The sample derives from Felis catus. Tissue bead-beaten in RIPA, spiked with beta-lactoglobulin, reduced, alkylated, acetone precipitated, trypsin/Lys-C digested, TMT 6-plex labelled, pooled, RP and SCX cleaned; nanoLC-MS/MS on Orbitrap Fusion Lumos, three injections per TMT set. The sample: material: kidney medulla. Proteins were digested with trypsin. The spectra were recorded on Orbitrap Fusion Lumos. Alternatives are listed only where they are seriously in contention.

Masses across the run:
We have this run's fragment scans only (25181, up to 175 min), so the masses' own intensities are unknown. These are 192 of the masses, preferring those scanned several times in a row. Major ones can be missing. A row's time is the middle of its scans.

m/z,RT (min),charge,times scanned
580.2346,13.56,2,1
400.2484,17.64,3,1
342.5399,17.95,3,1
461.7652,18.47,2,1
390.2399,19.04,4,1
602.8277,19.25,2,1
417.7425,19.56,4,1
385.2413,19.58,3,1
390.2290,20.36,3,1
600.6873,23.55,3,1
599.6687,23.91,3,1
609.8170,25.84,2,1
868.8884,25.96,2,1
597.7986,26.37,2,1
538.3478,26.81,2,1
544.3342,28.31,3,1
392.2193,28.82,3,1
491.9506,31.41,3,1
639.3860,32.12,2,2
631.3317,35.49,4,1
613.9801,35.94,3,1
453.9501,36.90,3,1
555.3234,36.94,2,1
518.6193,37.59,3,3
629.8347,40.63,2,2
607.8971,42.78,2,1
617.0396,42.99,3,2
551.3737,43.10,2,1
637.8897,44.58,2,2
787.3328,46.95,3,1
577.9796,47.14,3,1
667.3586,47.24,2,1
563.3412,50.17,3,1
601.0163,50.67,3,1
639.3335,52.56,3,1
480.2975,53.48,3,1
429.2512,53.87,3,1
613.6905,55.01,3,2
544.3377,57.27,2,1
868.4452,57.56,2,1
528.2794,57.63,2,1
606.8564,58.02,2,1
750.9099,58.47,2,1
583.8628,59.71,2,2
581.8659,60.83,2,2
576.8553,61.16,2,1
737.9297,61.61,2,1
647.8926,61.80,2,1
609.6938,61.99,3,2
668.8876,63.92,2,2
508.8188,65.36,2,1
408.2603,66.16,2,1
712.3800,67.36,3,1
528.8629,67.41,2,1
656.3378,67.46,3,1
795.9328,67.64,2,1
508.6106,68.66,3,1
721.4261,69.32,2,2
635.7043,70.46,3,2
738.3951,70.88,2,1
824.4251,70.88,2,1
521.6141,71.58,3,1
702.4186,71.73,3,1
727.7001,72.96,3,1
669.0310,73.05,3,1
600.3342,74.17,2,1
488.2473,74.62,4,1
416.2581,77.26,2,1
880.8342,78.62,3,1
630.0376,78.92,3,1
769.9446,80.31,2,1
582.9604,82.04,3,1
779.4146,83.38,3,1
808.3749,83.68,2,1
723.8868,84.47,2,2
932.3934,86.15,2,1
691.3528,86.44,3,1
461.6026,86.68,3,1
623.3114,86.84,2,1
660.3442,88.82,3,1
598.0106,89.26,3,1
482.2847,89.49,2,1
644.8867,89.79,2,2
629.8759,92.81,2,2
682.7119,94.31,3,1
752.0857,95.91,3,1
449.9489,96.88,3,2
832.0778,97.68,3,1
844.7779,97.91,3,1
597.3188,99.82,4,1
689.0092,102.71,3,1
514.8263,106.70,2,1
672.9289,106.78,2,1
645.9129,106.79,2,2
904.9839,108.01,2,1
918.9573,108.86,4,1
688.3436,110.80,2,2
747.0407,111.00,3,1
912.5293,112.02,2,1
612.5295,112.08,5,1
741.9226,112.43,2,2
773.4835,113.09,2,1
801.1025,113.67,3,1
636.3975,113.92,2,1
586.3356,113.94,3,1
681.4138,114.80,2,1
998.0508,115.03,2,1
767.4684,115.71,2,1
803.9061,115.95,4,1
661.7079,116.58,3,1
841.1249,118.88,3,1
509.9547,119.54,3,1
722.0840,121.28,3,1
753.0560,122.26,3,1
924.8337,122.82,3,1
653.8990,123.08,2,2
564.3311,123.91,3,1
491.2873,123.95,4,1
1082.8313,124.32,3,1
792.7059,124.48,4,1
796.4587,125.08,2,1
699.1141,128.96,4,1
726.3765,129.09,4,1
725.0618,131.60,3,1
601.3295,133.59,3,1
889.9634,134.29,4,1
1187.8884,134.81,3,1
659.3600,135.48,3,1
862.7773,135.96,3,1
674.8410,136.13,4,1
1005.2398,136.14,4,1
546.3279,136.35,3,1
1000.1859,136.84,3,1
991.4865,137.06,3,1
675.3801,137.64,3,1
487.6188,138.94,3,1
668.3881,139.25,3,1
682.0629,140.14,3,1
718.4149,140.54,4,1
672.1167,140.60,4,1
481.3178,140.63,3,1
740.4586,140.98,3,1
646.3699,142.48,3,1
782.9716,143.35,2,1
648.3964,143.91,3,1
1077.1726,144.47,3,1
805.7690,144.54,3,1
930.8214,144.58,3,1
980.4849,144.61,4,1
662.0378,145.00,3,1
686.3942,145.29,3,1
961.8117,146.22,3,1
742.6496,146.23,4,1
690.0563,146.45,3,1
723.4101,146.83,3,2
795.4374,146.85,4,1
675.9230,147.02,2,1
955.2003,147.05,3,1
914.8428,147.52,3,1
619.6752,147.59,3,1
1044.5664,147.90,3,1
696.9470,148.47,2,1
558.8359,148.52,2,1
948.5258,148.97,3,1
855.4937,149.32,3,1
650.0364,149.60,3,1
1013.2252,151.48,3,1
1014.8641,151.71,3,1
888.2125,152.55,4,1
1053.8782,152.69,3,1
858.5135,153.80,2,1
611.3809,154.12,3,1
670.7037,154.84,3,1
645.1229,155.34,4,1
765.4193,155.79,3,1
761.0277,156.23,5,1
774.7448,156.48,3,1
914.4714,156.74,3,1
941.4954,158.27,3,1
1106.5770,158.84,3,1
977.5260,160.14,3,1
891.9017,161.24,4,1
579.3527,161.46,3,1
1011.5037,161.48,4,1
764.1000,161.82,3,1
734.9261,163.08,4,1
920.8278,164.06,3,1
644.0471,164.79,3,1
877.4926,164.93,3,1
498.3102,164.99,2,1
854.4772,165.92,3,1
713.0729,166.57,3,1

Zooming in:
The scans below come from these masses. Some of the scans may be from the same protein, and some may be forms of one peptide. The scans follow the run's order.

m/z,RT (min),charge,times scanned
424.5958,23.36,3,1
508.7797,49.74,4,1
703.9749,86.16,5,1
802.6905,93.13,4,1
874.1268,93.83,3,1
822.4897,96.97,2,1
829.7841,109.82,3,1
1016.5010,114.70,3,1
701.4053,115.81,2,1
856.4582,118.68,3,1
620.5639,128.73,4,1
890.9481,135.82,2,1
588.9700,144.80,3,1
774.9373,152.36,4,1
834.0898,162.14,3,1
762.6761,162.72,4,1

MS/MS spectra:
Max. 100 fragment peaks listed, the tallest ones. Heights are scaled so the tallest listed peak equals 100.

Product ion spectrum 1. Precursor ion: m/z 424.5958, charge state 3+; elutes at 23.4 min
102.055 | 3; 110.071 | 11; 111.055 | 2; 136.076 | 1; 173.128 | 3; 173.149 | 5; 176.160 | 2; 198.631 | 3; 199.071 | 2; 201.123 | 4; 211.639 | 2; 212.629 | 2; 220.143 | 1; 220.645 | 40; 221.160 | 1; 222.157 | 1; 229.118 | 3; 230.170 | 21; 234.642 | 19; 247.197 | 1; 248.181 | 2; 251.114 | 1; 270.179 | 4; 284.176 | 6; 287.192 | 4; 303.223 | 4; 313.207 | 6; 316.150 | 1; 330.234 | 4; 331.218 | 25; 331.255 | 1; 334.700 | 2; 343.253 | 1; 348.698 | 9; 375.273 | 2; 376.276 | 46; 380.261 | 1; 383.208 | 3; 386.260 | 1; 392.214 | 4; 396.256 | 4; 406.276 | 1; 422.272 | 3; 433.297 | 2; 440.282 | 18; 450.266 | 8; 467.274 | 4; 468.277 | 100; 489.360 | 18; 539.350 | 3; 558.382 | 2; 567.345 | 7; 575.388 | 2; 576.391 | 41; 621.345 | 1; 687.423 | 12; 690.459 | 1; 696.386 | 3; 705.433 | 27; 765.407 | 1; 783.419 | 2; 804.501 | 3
Identified fragments:
376.276 → y1
489.360 → y2
576.391 → y3
705.433 → y4
804.501 → y5
331.218 → b1
468.277 → b2
234.642 → b2++
567.345 → b3
284.176 → b3++
696.386 → b4
348.698 → b4++
783.419 → b5
392.214 → b5++
558.382 → y3-H2O
687.423 → y4-H2O
450.266 → b2-H2O
765.407 → b5-H2O
383.208 → b5-H2O++
303.223 → a1
440.282 → a2
539.350 → a3
173.128 → int SL-CO
201.123 → int SL
229.118 → int VE
316.150 → int VES
102.055 → imm. E
110.071 → imm. H
230.170 → cleaved tag
Best hit: (tmt)-THVESLK(tmt), probability 0.99
Protein: Acyl-coenzyme A oxidase (ACOX3, A0ABI7Z2U2)

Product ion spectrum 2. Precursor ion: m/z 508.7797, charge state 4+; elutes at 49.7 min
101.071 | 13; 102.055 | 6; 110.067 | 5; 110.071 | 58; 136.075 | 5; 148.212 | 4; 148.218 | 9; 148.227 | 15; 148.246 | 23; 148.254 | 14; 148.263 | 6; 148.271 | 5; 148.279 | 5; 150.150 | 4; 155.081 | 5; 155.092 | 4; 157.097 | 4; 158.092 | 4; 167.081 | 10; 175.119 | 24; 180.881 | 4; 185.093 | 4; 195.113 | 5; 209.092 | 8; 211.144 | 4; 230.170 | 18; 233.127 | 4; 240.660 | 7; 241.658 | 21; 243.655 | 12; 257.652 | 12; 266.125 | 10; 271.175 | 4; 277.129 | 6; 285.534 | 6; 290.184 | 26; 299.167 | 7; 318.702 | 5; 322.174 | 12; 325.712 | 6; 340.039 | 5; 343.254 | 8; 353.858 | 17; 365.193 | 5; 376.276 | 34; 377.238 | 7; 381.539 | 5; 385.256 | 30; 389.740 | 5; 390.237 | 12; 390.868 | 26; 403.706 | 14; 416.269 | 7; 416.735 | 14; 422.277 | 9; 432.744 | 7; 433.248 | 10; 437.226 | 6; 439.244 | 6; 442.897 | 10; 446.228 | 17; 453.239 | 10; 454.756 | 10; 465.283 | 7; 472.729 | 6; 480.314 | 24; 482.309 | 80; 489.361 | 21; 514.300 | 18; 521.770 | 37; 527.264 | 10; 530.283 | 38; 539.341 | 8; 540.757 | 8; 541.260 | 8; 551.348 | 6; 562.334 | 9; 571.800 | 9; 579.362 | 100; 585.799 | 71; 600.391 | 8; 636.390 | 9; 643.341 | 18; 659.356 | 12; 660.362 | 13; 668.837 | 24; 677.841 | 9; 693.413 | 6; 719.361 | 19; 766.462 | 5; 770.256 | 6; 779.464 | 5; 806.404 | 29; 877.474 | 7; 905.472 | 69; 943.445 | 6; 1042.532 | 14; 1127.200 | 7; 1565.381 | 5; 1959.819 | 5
Identified fragments:
175.119 → y1
385.256 → y3
482.309 → y4
241.658 → y4++
579.362 → y5
290.184 → y5++
377.238 → b1
514.300 → b2
257.652 → b2++
643.341 → b3
322.174 → b3++
806.404 → b4
403.706 → b4++
905.472 → b5
453.239 → b5++
1042.532 → b6
521.770 → b6++
585.799 → b7++
390.868 → b7+++
677.841 → b9++
158.092 → y1-NH3
271.175 → y2-NH3
465.283 → y4-NH3
562.334 → y5-NH3
668.837 → b9-H2O++
877.474 → a5
157.097 → int PS-CO
167.081 → int PS-H2O
185.093 → int PS
195.113 → int PP
211.144 → int PL
266.125 → int HQ
365.193 → int VHQ
101.071 → imm. Q
102.055 → imm. E
110.071 → imm. H
136.075 → imm. Y
230.170 → cleaved tag
Best hit: (tmt)-FHEYVHQPSVPPPLR, probability 0.99
Protein: Acyl-coenzyme A oxidase (ACOX3, A0ABI7Z2U2)

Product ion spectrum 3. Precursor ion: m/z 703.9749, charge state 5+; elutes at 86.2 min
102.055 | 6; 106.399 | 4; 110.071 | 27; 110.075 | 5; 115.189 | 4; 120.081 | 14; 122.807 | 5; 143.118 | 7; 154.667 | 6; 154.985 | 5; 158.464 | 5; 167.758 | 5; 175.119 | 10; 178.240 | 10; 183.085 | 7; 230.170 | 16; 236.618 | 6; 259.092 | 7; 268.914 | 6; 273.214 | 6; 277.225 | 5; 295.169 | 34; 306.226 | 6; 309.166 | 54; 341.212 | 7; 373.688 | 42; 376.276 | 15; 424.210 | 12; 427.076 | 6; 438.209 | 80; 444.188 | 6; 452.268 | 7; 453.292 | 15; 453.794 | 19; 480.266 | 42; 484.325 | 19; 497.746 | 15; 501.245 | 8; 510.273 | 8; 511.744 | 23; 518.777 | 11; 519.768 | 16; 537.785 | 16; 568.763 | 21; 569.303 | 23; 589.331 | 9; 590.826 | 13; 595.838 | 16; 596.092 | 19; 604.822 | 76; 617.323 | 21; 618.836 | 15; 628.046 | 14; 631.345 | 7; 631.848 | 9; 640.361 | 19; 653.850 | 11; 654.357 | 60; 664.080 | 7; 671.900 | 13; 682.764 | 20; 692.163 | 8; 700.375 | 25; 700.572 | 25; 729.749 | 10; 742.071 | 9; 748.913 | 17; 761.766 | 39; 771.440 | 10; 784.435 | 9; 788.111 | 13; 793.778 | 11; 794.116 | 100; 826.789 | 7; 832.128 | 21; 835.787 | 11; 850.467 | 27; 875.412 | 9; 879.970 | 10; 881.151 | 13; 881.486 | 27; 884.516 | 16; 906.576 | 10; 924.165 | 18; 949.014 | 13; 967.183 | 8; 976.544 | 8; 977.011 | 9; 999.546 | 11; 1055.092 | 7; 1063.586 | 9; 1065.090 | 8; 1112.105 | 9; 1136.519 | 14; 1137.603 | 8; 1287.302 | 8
Identified fragments:
175.119 → y1
484.325 → y4
771.440 → y7
884.516 → y8
999.546 → y9
850.467 → y13++
761.766 → y16+++
794.116 → y17+++
832.128 → y18+++
881.151 → y19+++
924.165 → y20+++
967.183 → y21+++
480.266 → b2
617.323 → b3
309.166 → b3++
373.688 → b4++
875.412 → b5
438.209 → b5++
511.744 → b6++
1136.519 → b7
568.763 → b7++
452.268 → a2
589.331 → a3
700.375 → prec-H2O^5
700.572 → prec-NH3^5
259.092 → int EE
102.055 → imm. E
110.071 → imm. H
120.081 → imm. F
230.170 → cleaved tag
881.486 → y19+++ M+1
Best hit: (tmt)-SYHEEFNPPK(tmt)EPMK(tmt)DDITGEPLVR, probability 0.99
Protein: Adenylate kinase 2, mitochondrial (AK2, A0ABI8AP21)

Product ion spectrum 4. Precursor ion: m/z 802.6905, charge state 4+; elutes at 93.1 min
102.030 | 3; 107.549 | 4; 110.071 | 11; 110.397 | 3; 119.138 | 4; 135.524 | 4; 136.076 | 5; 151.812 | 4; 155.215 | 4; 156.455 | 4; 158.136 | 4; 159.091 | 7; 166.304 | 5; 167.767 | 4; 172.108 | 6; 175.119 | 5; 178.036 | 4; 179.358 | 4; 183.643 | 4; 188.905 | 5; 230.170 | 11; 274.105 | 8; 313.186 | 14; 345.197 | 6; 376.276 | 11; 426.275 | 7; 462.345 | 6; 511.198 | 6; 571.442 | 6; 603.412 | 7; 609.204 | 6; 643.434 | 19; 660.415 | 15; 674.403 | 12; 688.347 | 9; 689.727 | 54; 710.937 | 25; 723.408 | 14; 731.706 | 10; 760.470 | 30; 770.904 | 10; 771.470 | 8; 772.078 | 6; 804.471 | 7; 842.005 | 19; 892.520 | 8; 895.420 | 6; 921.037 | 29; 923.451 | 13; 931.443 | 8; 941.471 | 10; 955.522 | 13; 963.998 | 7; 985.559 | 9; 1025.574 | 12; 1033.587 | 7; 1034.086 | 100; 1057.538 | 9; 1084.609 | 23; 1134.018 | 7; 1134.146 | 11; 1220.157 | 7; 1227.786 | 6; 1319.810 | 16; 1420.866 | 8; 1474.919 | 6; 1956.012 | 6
Identified fragments:
175.119 → y1
603.412 → y3
1319.810 → y7
660.415 → y7++
1420.866 → y8
710.937 → y8++
760.470 → y9++
842.005 → y10++
892.520 → y11++
921.037 → y12++
985.559 → y13++
1034.086 → y14++
689.727 → y14+++
1084.609 → y15++
723.408 → y15+++
1134.146 → y16++
1220.157 → y18++
313.186 → b3
426.275 → b4
941.471 → b9
1025.574 → y14-NH3++
923.451 → b9-H2O
172.108 → a2
274.105 → int TGD
136.076 → imm. Y
230.170 → cleaved tag
Best hit: QALLNQTGDVTPEGTYVTPFK(tmt)DAK(tmt)R, probability 0.99
Protein: Acyl-coenzyme A oxidase (ACOX3, A0ABI7Z2U2)

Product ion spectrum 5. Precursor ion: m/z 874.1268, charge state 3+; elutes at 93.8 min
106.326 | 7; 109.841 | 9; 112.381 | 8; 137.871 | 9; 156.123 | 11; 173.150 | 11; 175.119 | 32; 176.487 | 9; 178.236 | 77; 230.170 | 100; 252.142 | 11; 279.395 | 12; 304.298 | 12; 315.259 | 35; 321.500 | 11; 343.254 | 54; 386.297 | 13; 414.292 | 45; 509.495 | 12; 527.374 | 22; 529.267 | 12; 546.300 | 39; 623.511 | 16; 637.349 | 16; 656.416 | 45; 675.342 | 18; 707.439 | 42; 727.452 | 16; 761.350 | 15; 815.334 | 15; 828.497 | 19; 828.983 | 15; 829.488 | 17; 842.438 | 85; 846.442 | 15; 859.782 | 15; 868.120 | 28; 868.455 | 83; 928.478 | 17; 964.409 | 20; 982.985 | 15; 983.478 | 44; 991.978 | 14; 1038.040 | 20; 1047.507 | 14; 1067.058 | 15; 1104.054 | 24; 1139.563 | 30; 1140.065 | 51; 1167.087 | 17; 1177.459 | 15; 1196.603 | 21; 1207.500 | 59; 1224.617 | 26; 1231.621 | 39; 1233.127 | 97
Identified fragments:
175.119 → y1
546.300 → y6
675.342 → y7
964.409 → y9
1207.500 → y11
982.985 → y16++
1047.507 → y17++
1104.054 → y18++
1139.563 → y19++
343.254 → b1
414.292 → b2
527.374 → b3
656.416 → b4
727.452 → b5
828.497 → b6
707.439 → b9++
828.983 → b11++
1038.040 → b14++
1167.087 → b18++
529.267 → y6-NH3
315.259 → a1
386.297 → a2
868.120 → prec-H2O+++
868.455 → prec-NH3+++
230.170 → cleaved tag
829.488 → b11++ M+1
1140.065 → y19++ M+1
Best hit: (tmt)-LALEATIK(tmt)DNEC(cam)EEGSGGIR, probability 0.99
Protein: Solute carrier family 12 member 1 (SLC12A1, A0ABI7XXG8)

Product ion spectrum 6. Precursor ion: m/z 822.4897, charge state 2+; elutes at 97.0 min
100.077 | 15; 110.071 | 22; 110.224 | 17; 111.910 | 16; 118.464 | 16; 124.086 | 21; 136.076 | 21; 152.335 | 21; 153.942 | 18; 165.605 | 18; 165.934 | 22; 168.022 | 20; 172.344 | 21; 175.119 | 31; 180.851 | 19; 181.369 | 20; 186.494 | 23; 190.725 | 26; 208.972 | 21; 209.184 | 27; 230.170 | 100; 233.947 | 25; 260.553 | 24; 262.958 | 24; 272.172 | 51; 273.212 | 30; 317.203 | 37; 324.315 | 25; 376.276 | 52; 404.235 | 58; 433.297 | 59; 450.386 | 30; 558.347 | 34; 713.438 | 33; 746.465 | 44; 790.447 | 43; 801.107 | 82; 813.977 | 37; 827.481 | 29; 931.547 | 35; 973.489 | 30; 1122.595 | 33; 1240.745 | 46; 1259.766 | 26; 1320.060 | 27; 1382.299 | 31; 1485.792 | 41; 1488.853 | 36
Identified fragments:
376.276 → y1
433.297 → y2
746.465 → y5
931.547 → y7
1240.745 → y10
317.203 → b1
404.235 → b2
713.438 → b5
827.481 → b6
813.977 → prec-NH3++
230.170 → cleaved tag
Best hit: (tmt)-SSPLVNAALEGK(tmt), probability 0.99
Protein: VWFA domain-containing protein (VWA8, A0ABI7Y807)

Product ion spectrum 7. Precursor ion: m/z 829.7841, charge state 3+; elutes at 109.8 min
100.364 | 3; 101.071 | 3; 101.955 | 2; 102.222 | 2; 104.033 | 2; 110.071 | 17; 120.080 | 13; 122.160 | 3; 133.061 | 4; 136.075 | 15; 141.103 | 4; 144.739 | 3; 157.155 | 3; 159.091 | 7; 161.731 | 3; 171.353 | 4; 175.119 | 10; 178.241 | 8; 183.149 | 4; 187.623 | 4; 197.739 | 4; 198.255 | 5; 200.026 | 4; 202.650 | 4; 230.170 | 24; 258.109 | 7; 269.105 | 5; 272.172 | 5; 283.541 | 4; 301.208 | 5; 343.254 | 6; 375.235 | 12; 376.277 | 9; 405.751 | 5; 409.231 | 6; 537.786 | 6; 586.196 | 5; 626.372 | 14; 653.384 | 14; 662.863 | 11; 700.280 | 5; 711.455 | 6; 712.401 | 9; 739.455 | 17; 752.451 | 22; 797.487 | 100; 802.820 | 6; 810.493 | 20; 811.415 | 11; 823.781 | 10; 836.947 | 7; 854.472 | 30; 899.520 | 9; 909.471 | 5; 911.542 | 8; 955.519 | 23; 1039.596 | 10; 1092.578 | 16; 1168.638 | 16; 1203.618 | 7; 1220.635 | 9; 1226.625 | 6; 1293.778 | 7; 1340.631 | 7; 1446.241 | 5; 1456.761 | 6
Identified fragments:
175.119 → y1
375.235 → y3
854.472 → y8
955.519 → y9
1092.578 → y10
1220.635 → y11
343.254 → b1
626.372 → b4
739.455 → b5
810.493 → b6
911.542 → b7
1039.596 → b8
1168.638 → b9
537.786 → y10-H2O++
1203.618 → y11-NH3
836.947 → b14-H2O++
711.455 → a5
823.781 → prec-H2O+++
101.071 → imm. Q
110.071 → imm. H
230.170 → cleaved tag
Best hit: (tmt)-LGPEIATQEVQHTGPPLDSLR, probability 0.99
Protein: Serpin domain-containing protein (SERPINA3, A0ABI7Y170)

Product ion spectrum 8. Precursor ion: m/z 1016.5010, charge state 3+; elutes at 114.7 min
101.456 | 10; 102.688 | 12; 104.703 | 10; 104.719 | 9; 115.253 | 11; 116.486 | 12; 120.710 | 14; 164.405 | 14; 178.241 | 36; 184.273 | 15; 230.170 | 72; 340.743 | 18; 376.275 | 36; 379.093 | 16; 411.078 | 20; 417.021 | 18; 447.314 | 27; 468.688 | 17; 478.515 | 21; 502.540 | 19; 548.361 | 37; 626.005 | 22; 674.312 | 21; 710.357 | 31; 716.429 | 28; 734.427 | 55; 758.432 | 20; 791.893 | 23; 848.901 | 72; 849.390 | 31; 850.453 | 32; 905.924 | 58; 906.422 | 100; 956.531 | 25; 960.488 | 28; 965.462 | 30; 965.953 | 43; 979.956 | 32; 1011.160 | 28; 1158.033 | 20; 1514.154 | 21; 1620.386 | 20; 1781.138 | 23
Identified fragments:
376.275 → y1
447.314 → y2
548.361 → y3
734.427 → y5
1158.033 → y18++
848.901 → b12++
905.924 → b13++
960.488 → y7-NH3
716.429 → b4-NH3
230.170 → cleaved tag
906.422 → b13++ M+1
Best hit: (tmt)-ISFRPGNQEC(cam)YDNFLQN(deam)GETAK(tmt), probability 0.35; something unlisted, probability 0.65
Protein: Solute carrier family 12 member 1 (SLC12A1, A0ABI7XXG8), if the peptide is right

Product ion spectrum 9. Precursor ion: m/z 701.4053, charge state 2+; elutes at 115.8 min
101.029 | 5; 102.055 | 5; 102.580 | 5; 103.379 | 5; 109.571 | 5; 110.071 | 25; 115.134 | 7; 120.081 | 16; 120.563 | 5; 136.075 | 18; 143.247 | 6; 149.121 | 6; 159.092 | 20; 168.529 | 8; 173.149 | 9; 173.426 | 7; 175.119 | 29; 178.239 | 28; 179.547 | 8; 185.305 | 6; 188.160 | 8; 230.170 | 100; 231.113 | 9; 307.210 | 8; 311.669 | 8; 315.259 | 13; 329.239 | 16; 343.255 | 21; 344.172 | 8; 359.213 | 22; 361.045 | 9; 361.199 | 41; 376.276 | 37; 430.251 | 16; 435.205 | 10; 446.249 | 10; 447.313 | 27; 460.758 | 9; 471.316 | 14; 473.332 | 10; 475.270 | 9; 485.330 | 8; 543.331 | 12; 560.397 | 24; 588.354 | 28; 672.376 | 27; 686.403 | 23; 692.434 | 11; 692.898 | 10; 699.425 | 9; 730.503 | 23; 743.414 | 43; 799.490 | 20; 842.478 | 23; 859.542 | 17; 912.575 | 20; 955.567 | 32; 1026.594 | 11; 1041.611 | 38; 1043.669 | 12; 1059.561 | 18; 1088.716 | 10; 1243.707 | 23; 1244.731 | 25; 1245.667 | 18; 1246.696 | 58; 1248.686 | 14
Identified fragments:
175.119 → y1
361.199 → y2
1059.561 → y8
343.255 → b1
471.316 → b2
686.403 → b4
799.490 → b5
912.575 → b6
1041.611 → b7
344.172 → y2-NH3
315.259 → a1
692.898 → prec-NH3++
102.055 → imm. E
159.092 → imm. W
230.170 → cleaved tag
Best hit: (tmt)-LQQSLIEWR, probability 0.99
Protein: VWFA domain-containing protein (VWA8, A0ABI7Y807)

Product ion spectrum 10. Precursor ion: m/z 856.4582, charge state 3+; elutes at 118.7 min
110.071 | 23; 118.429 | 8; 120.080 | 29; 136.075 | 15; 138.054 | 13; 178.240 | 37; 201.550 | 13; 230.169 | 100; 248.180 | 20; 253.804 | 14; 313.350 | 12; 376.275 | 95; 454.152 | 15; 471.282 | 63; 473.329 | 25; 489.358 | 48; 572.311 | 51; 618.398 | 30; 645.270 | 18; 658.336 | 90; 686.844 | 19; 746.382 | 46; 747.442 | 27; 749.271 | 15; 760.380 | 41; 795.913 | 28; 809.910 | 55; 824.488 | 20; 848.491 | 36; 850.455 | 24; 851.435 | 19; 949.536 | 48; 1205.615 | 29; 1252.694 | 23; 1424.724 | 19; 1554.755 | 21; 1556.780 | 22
Identified fragments:
376.275 → y1
489.358 → y2
618.398 → y3
747.442 → y4
848.491 → y5
949.536 → y6
1252.694 → y9
471.282 → b6++
572.311 → b8++
658.336 → b10++
686.844 → b11++
760.380 → b12++
809.910 → b13++
851.435 → b14-H2O++
850.455 → prec-H2O+++
120.080 → imm. F
230.169 → cleaved tag
Best hit: (tmt)-IVDRIDSDGDGFVTTEELK(tmt), probability 0.99
Protein: EF-hand domain-containing protein (RCN1, A0ABI7XJI8)

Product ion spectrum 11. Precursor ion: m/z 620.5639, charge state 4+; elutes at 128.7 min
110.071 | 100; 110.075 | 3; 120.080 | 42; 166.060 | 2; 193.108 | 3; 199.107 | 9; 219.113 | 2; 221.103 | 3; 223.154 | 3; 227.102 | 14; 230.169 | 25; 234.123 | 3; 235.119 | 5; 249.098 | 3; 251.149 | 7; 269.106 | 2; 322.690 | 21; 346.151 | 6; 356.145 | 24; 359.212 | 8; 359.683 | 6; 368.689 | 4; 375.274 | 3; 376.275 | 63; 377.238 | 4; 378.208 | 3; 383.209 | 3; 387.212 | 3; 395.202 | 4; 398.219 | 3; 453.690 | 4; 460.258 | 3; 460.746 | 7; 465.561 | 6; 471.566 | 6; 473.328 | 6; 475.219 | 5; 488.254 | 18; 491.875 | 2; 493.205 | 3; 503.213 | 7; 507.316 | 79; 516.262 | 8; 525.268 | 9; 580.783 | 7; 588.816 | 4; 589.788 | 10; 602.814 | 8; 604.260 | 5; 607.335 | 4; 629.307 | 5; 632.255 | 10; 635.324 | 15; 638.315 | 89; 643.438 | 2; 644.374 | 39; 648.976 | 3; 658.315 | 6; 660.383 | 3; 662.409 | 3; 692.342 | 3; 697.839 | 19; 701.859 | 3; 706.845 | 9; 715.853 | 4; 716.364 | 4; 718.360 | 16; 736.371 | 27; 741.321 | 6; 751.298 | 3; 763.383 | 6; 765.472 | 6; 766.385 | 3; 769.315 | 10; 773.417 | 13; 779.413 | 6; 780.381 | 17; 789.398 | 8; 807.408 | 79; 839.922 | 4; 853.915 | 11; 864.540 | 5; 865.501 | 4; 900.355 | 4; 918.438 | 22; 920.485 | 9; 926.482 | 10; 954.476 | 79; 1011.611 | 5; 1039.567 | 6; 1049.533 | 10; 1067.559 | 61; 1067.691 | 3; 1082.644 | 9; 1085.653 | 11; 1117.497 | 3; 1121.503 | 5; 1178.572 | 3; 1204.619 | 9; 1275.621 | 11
Identified fragments:
376.275 → y1
507.316 → y2
644.374 → y3
322.690 → y3++
773.417 → y4
387.212 → y4++
920.485 → y5
460.746 → y5++
1049.533 → y6
525.268 → y6++
1178.572 → y7
589.788 → y7++
1275.621 → y8
638.315 → y8++
706.845 → y9++
471.566 → y9+++
763.383 → y10++
359.212 → b1
488.254 → b2
635.324 → b3
736.371 → b4
807.408 → b5
954.476 → b6
1067.559 → b7
1204.619 → b8
602.814 → b8++
715.853 → b10++
780.381 → b11++
853.915 → b12++
918.438 → b13++
658.315 → b14+++
378.208 → y4-H2O++
516.262 → y6-H2O++
580.783 → y7-H2O++
629.307 → y8-H2O++
697.839 → y9-H2O++
718.360 → b4-H2O
789.398 → b5-H2O
460.258 → a2
779.413 → a5
926.482 → a6
1039.567 → a7
199.107 → int PE-CO
219.113 → int AF
223.154 → int LH-CO
227.102 → int PE
235.119 → int HP
251.149 → int LH
269.106 → int HM
356.145 → int PEE
398.219 → int FLH
493.205 → int HPEE
503.213 → int PEEF
632.255 → int PEEFE
769.315 → int PEEFEH
110.071 → imm. H
120.080 → imm. F
230.169 → cleaved tag
Best hit: (tmt)-EEFTAFLHPEEFEHMK(tmt), probability 0.99
Protein: EF-hand domain-containing protein (RCN1, A0ABI7XJI8)

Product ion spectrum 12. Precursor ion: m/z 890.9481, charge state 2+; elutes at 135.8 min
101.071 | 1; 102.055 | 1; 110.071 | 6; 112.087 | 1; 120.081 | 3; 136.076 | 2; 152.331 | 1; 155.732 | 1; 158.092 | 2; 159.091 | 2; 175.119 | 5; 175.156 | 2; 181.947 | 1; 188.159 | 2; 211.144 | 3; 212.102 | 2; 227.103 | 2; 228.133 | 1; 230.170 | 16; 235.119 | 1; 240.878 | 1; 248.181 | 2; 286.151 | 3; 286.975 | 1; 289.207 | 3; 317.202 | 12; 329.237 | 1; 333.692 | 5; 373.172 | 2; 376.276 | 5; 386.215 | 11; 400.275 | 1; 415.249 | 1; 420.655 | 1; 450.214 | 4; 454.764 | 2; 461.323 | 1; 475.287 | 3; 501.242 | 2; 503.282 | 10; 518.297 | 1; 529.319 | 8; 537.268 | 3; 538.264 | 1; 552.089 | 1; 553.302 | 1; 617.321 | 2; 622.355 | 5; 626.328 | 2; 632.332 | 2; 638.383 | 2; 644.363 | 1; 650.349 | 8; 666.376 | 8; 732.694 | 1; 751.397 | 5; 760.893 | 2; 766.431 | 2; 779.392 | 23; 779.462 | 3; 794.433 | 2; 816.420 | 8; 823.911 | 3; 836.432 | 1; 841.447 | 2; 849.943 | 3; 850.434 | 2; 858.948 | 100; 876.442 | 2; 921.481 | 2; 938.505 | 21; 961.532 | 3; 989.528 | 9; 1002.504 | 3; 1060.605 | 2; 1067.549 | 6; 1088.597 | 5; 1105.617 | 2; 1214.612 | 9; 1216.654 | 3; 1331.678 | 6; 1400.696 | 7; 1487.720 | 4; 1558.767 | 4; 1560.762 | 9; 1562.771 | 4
Identified fragments:
175.119 → y1
450.214 → y3
1002.504 → y8
317.202 → b1
503.282 → b2
650.349 → b3
779.392 → b4
876.442 → b5
989.528 → b6
1088.597 → b7
1216.654 → b8
1331.678 → b9
158.092 → y1-NH3
286.151 → y2-NH3
386.215 → y3-CH4SO
501.242 → y4-CH4SO
841.447 → y7-CH4SO
938.505 → y8-CH4SO
1067.549 → y9-CH4SO
1214.612 → y10-CH4SO
1400.696 → y11-CH4SO
289.207 → a1
475.287 → a2
622.355 → a3
751.397 → a4
961.532 → a6
1060.605 → a7
858.948 → prec-CH4SO++
101.071 → imm. Q
102.055 → imm. E
112.087 → imm. R-NH3
120.081 → imm. F
159.091 → imm. W
230.170 → cleaved tag
Best hit: (tmt)-SWFEPLVQDM(ox)QR, probability 0.99
Protein: Apolipoprotein E (NOP53, A0ABI7Y791)

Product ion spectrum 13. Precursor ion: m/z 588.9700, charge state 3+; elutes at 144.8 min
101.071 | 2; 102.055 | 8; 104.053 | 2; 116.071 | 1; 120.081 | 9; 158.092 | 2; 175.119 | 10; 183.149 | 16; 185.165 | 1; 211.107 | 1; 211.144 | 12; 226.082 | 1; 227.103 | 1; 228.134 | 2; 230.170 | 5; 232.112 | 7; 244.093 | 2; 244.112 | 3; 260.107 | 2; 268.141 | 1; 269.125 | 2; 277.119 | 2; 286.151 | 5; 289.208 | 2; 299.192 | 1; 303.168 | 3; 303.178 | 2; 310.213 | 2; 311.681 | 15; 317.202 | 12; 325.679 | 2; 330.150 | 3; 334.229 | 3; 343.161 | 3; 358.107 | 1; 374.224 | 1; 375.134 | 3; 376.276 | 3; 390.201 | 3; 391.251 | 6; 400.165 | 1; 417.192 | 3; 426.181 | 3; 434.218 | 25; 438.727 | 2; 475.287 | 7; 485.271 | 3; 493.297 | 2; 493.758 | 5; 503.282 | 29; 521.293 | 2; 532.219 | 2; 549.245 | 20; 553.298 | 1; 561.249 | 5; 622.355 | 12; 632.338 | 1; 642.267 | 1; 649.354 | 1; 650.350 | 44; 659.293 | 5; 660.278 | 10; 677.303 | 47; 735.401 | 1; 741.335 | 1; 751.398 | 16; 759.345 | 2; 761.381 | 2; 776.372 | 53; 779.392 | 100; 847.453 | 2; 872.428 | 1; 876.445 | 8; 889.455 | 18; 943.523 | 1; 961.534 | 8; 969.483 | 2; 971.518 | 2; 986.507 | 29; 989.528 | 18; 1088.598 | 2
Compared with scan 12, the neutral mass is about 15.99 Da lighter. Shared peaks include scan 12's b1, b2, b3, b4, b5, b6, b7 and y1. Moved by the same mass: scan 12's y3 to 434.218, y8 to 986.507.
Identified fragments:
175.119 → y1
303.178 → y2
434.218 → y3
549.245 → y4
677.303 → y5
776.372 → y6
889.455 → y7
986.507 → y8
493.758 → y8++
317.202 → b1
503.282 → b2
650.350 → b3
779.392 → b4
876.445 → b5
989.528 → b6
1088.598 → b7
158.092 → y1-NH3
286.151 → y2-NH3
417.192 → y3-NH3
532.219 → y4-NH3
659.293 → y5-H2O
660.278 → y5-NH3
330.150 → y5-H2O++
759.345 → y6-NH3
872.428 → y7-NH3
969.483 → y8-NH3
485.271 → b2-H2O
632.338 → b3-H2O
761.381 → b4-H2O
971.518 → b6-H2O
289.208 → a1
475.287 → a2
622.355 → a3
751.398 → a4
961.534 → a6
183.149 → int PL-CO
211.144 → int PL
227.103 → int EP
228.134 → int VQ
232.112 → int MQ-CO
244.093 → int QD
260.107 → int MQ
277.119 → int FE
310.213 → int PLV
343.161 → int VQD
375.134 → int QDM
553.298 → int PLVQD
101.071 → imm. Q
102.055 → imm. E
104.053 → imm. M
120.081 → imm. F
230.170 → cleaved tag
Best hit: (tmt)-SWFEPLVQDMQR, probability 0.99
Protein: Apolipoprotein E (NOP53, A0ABI7Y791)

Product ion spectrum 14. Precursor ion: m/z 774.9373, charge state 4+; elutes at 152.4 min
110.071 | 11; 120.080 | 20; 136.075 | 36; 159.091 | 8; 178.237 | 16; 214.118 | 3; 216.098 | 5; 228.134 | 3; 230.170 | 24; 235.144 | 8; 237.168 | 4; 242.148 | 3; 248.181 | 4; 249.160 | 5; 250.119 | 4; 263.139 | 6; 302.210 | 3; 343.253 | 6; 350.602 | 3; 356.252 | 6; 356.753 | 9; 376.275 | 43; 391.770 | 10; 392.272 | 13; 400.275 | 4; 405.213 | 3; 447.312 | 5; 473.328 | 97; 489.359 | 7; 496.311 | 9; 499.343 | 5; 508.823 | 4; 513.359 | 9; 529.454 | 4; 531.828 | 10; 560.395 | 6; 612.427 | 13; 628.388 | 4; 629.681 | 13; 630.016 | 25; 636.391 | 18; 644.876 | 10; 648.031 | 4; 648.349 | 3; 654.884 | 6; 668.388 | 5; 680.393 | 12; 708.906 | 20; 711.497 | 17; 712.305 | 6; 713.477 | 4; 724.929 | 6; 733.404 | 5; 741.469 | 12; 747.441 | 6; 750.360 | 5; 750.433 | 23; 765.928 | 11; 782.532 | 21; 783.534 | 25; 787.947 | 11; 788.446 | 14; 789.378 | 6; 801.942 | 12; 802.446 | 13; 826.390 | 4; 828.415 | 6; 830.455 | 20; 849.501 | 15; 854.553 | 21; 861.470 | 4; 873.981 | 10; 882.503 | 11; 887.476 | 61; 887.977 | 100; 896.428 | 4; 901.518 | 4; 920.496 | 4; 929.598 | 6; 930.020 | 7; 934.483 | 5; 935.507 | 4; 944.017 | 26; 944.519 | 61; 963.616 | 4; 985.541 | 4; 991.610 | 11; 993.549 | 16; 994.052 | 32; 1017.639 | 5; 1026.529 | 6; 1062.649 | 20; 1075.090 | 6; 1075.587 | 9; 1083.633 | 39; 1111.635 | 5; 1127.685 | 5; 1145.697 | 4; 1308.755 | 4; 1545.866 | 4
Identified fragments:
376.275 → y1
473.328 → y2
237.168 → y2++
636.391 → y3
750.433 → y4
849.501 → y5
1111.635 → y7
343.253 → b1
628.388 → b4
741.469 → b5
854.553 → b6
991.610 → b7
496.311 → b7++
1062.649 → b8
531.828 → b8++
644.876 → b10++
680.393 → b11++
708.906 → b12++
801.942 → b13++
830.455 → b14++
887.476 → b15++
944.017 → b16++
993.549 → b17++
1075.090 → b18++
733.404 → y4-NH3
935.507 → b16-NH3++
713.477 → a5
963.616 → a7
214.118 → int VN
228.134 → int NL
235.144 → int VY-CO
263.139 → int VY
110.071 → imm. H
136.075 → imm. Y
159.091 → imm. W
230.170 → cleaved tag
802.446 → b13++ M+1
887.977 → b15++ M+1
994.052 → b17++ M+1
1075.587 → b18++ M+1
Best hit: (tmt)-LVEGILHAPEAGWGNLVYVVNYPK(tmt), probability 0.99
Protein: TAR DNA-binding protein 43 (TARDBP, A0ABI8AKF2)

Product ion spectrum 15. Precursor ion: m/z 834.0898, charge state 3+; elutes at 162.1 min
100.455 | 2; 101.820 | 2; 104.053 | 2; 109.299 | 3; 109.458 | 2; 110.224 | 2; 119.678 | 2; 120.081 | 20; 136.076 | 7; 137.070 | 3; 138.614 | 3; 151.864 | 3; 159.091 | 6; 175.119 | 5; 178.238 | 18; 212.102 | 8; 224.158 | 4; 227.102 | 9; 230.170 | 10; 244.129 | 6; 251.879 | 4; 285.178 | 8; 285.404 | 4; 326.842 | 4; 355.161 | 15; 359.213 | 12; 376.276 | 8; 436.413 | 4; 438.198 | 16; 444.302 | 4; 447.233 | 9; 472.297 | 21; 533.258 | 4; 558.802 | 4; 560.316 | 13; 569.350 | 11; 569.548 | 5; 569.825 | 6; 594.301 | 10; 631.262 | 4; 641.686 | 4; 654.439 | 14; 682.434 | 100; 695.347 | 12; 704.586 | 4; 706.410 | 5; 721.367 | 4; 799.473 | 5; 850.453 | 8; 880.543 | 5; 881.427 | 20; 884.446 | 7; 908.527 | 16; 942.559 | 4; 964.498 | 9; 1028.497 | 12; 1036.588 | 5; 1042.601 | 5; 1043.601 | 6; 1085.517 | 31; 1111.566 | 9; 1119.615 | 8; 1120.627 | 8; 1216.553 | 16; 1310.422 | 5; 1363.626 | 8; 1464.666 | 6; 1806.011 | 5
Identified fragments:
175.119 → y1
447.233 → y4
594.301 → y5
695.347 → y6
881.427 → y7
1028.497 → y8
1085.517 → y9
1216.553 → y10
1363.626 → y11
1464.666 → y12
359.213 → b1
472.297 → b2
569.350 → b3
682.434 → b4
908.527 → b6
1036.588 → b7
1119.615 → b8-H2O
444.302 → a2
654.439 → a4
227.102 → int PE
355.161 → int PEQ
104.053 → imm. M
120.081 → imm. F
159.091 → imm. W
230.170 → cleaved tag
1120.627 → b8-H2O M+1
Best hit: (tmt)-ELPLPEQTFMGFWTFGQSR, probability 0.99
Protein: VWFA domain-containing protein (VWA8, A0ABI7Y807)

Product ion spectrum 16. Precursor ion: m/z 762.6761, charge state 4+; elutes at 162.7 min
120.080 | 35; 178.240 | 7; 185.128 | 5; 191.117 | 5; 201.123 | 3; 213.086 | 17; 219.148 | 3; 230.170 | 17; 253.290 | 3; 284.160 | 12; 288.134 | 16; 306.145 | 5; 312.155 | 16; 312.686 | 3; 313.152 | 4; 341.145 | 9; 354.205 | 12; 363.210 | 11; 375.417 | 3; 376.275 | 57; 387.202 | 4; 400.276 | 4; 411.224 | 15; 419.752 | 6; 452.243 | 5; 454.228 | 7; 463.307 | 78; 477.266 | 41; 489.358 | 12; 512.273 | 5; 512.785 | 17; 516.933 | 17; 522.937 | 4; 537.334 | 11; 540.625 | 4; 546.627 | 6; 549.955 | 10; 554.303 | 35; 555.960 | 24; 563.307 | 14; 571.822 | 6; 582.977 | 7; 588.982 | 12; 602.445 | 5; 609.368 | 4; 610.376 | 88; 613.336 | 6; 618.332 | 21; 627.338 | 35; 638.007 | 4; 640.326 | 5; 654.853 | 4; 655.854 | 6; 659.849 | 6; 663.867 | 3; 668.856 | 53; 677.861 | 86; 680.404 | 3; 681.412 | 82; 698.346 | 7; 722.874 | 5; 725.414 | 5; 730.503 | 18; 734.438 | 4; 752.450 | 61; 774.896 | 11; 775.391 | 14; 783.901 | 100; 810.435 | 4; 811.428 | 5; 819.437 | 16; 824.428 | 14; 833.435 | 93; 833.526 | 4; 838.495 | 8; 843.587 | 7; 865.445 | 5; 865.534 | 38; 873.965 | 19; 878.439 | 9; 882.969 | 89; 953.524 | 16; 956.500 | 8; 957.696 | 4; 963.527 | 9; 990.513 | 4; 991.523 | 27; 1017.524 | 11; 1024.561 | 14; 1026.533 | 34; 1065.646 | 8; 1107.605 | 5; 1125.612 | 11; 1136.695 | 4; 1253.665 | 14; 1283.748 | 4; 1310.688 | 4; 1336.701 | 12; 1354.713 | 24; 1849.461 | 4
Identified fragments:
376.275 → y1
463.307 → y2
610.376 → y3
681.412 → y4
752.450 → y5
865.534 → y6
1065.646 → y8
1136.695 → y9
1283.748 → y10
400.276 → b2
537.334 → b3
312.686 → b4++
725.414 → b5
363.210 → b5++
838.495 → b6
419.752 → b6++
953.524 → b7
477.266 → b7++
1024.561 → b8
512.785 → b8++
1125.612 → b9
563.307 → b9++
1253.665 → b10
627.338 → b10++
1354.713 → b11
677.861 → b11++
783.901 → b13++
833.435 → b14++
882.969 → b15++
956.500 → b16++
1336.701 → b24++
734.438 → y5-H2O
354.205 → b5-H2O++
1107.605 → b9-H2O
554.303 → b9-H2O++
618.332 → b10-H2O++
668.856 → b11-H2O++
774.896 → b13-H2O++
775.391 → b13-NH3++
824.428 → b14-H2O++
873.965 → b15-H2O++
1026.533 → b18-H2O++
185.128 → int LA
201.123 → int SI
213.086 → int PD
288.134 → int FAS-H2O
306.145 → int FAS
312.155 → int PDV
411.224 → int PDVV
120.080 → imm. F
230.170 → cleaved tag
Best hit: (tmt)-GIHSTIDATQTPDVVFASILAAFSK(tmt), probability 0.99
Protein: Adenylate kinase 2, mitochondrial (AK2, A0ABI8AP21)

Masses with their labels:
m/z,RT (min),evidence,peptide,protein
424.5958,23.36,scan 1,(tmt)-THVESLK(tmt),ACOX3
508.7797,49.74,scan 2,(tmt)-FHEYVHQPSVPPPLR,ACOX3
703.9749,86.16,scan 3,(tmt)-SYHEEFNPPK(tmt)EPMK(tmt)DDITGEPLVR,AK2
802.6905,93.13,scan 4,QALLNQTGDVTPEGTYVTPFK(tmt)DAK(tmt)R,ACOX3
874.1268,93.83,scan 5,(tmt)-LALEATIK(tmt)DNEC(cam)EEGSGGIR,SLC12A1
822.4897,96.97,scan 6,(tmt)-SSPLVNAALEGK(tmt),VWA8
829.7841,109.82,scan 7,(tmt)-LGPEIATQEVQHTGPPLDSLR,SERPINA3
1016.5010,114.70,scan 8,(tmt)-ISFRPGNQEC(cam)YDNFLQN(deam)GETAK(tmt) (only a guess),"SLC12A1, if the peptide is right"
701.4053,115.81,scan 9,(tmt)-LQQSLIEWR,VWA8
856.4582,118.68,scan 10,(tmt)-IVDRIDSDGDGFVTTEELK(tmt),RCN1
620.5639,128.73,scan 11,(tmt)-EEFTAFLHPEEFEHMK(tmt),RCN1
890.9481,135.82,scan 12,(tmt)-SWFEPLVQDM(ox)QR,NOP53
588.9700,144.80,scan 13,(tmt)-SWFEPLVQDMQR,NOP53
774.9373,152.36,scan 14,(tmt)-LVEGILHAPEAGWGNLVYVVNYPK(tmt),TARDBP
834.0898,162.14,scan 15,(tmt)-ELPLPEQTFMGFWTFGQSR,VWA8
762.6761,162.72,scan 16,(tmt)-GIHSTIDATQTPDVVFASILAAFSK(tmt),AK2

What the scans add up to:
- Scans 1, 2 and 4: 3 peptides of Acyl-coenzyme A oxidase (ACOX3, A0ABI7Z2U2). These scans cover residues 271-295, 571-585 and 691-697 of its 700 residues.
- Scans 3 and 16: 2 peptides of Adenylate kinase 2, mitochondrial (AK2, A0ABI8AP21). These scans cover residues 153-176 and 207-231 of its 302 residues.
- Scans 6, 9 and 15: 3 peptides of VWFA domain-containing protein (VWA8, A0ABI7Y807). These scans cover residues 498-509, 1039-1057 and 1518-1526 of its 1906 residues.
- Scans 10 and 11: 2 peptides of EF-hand domain-containing protein (RCN1, A0ABI7XJI8). These scans cover residues 87-105 and 189-204 of its 331 residues.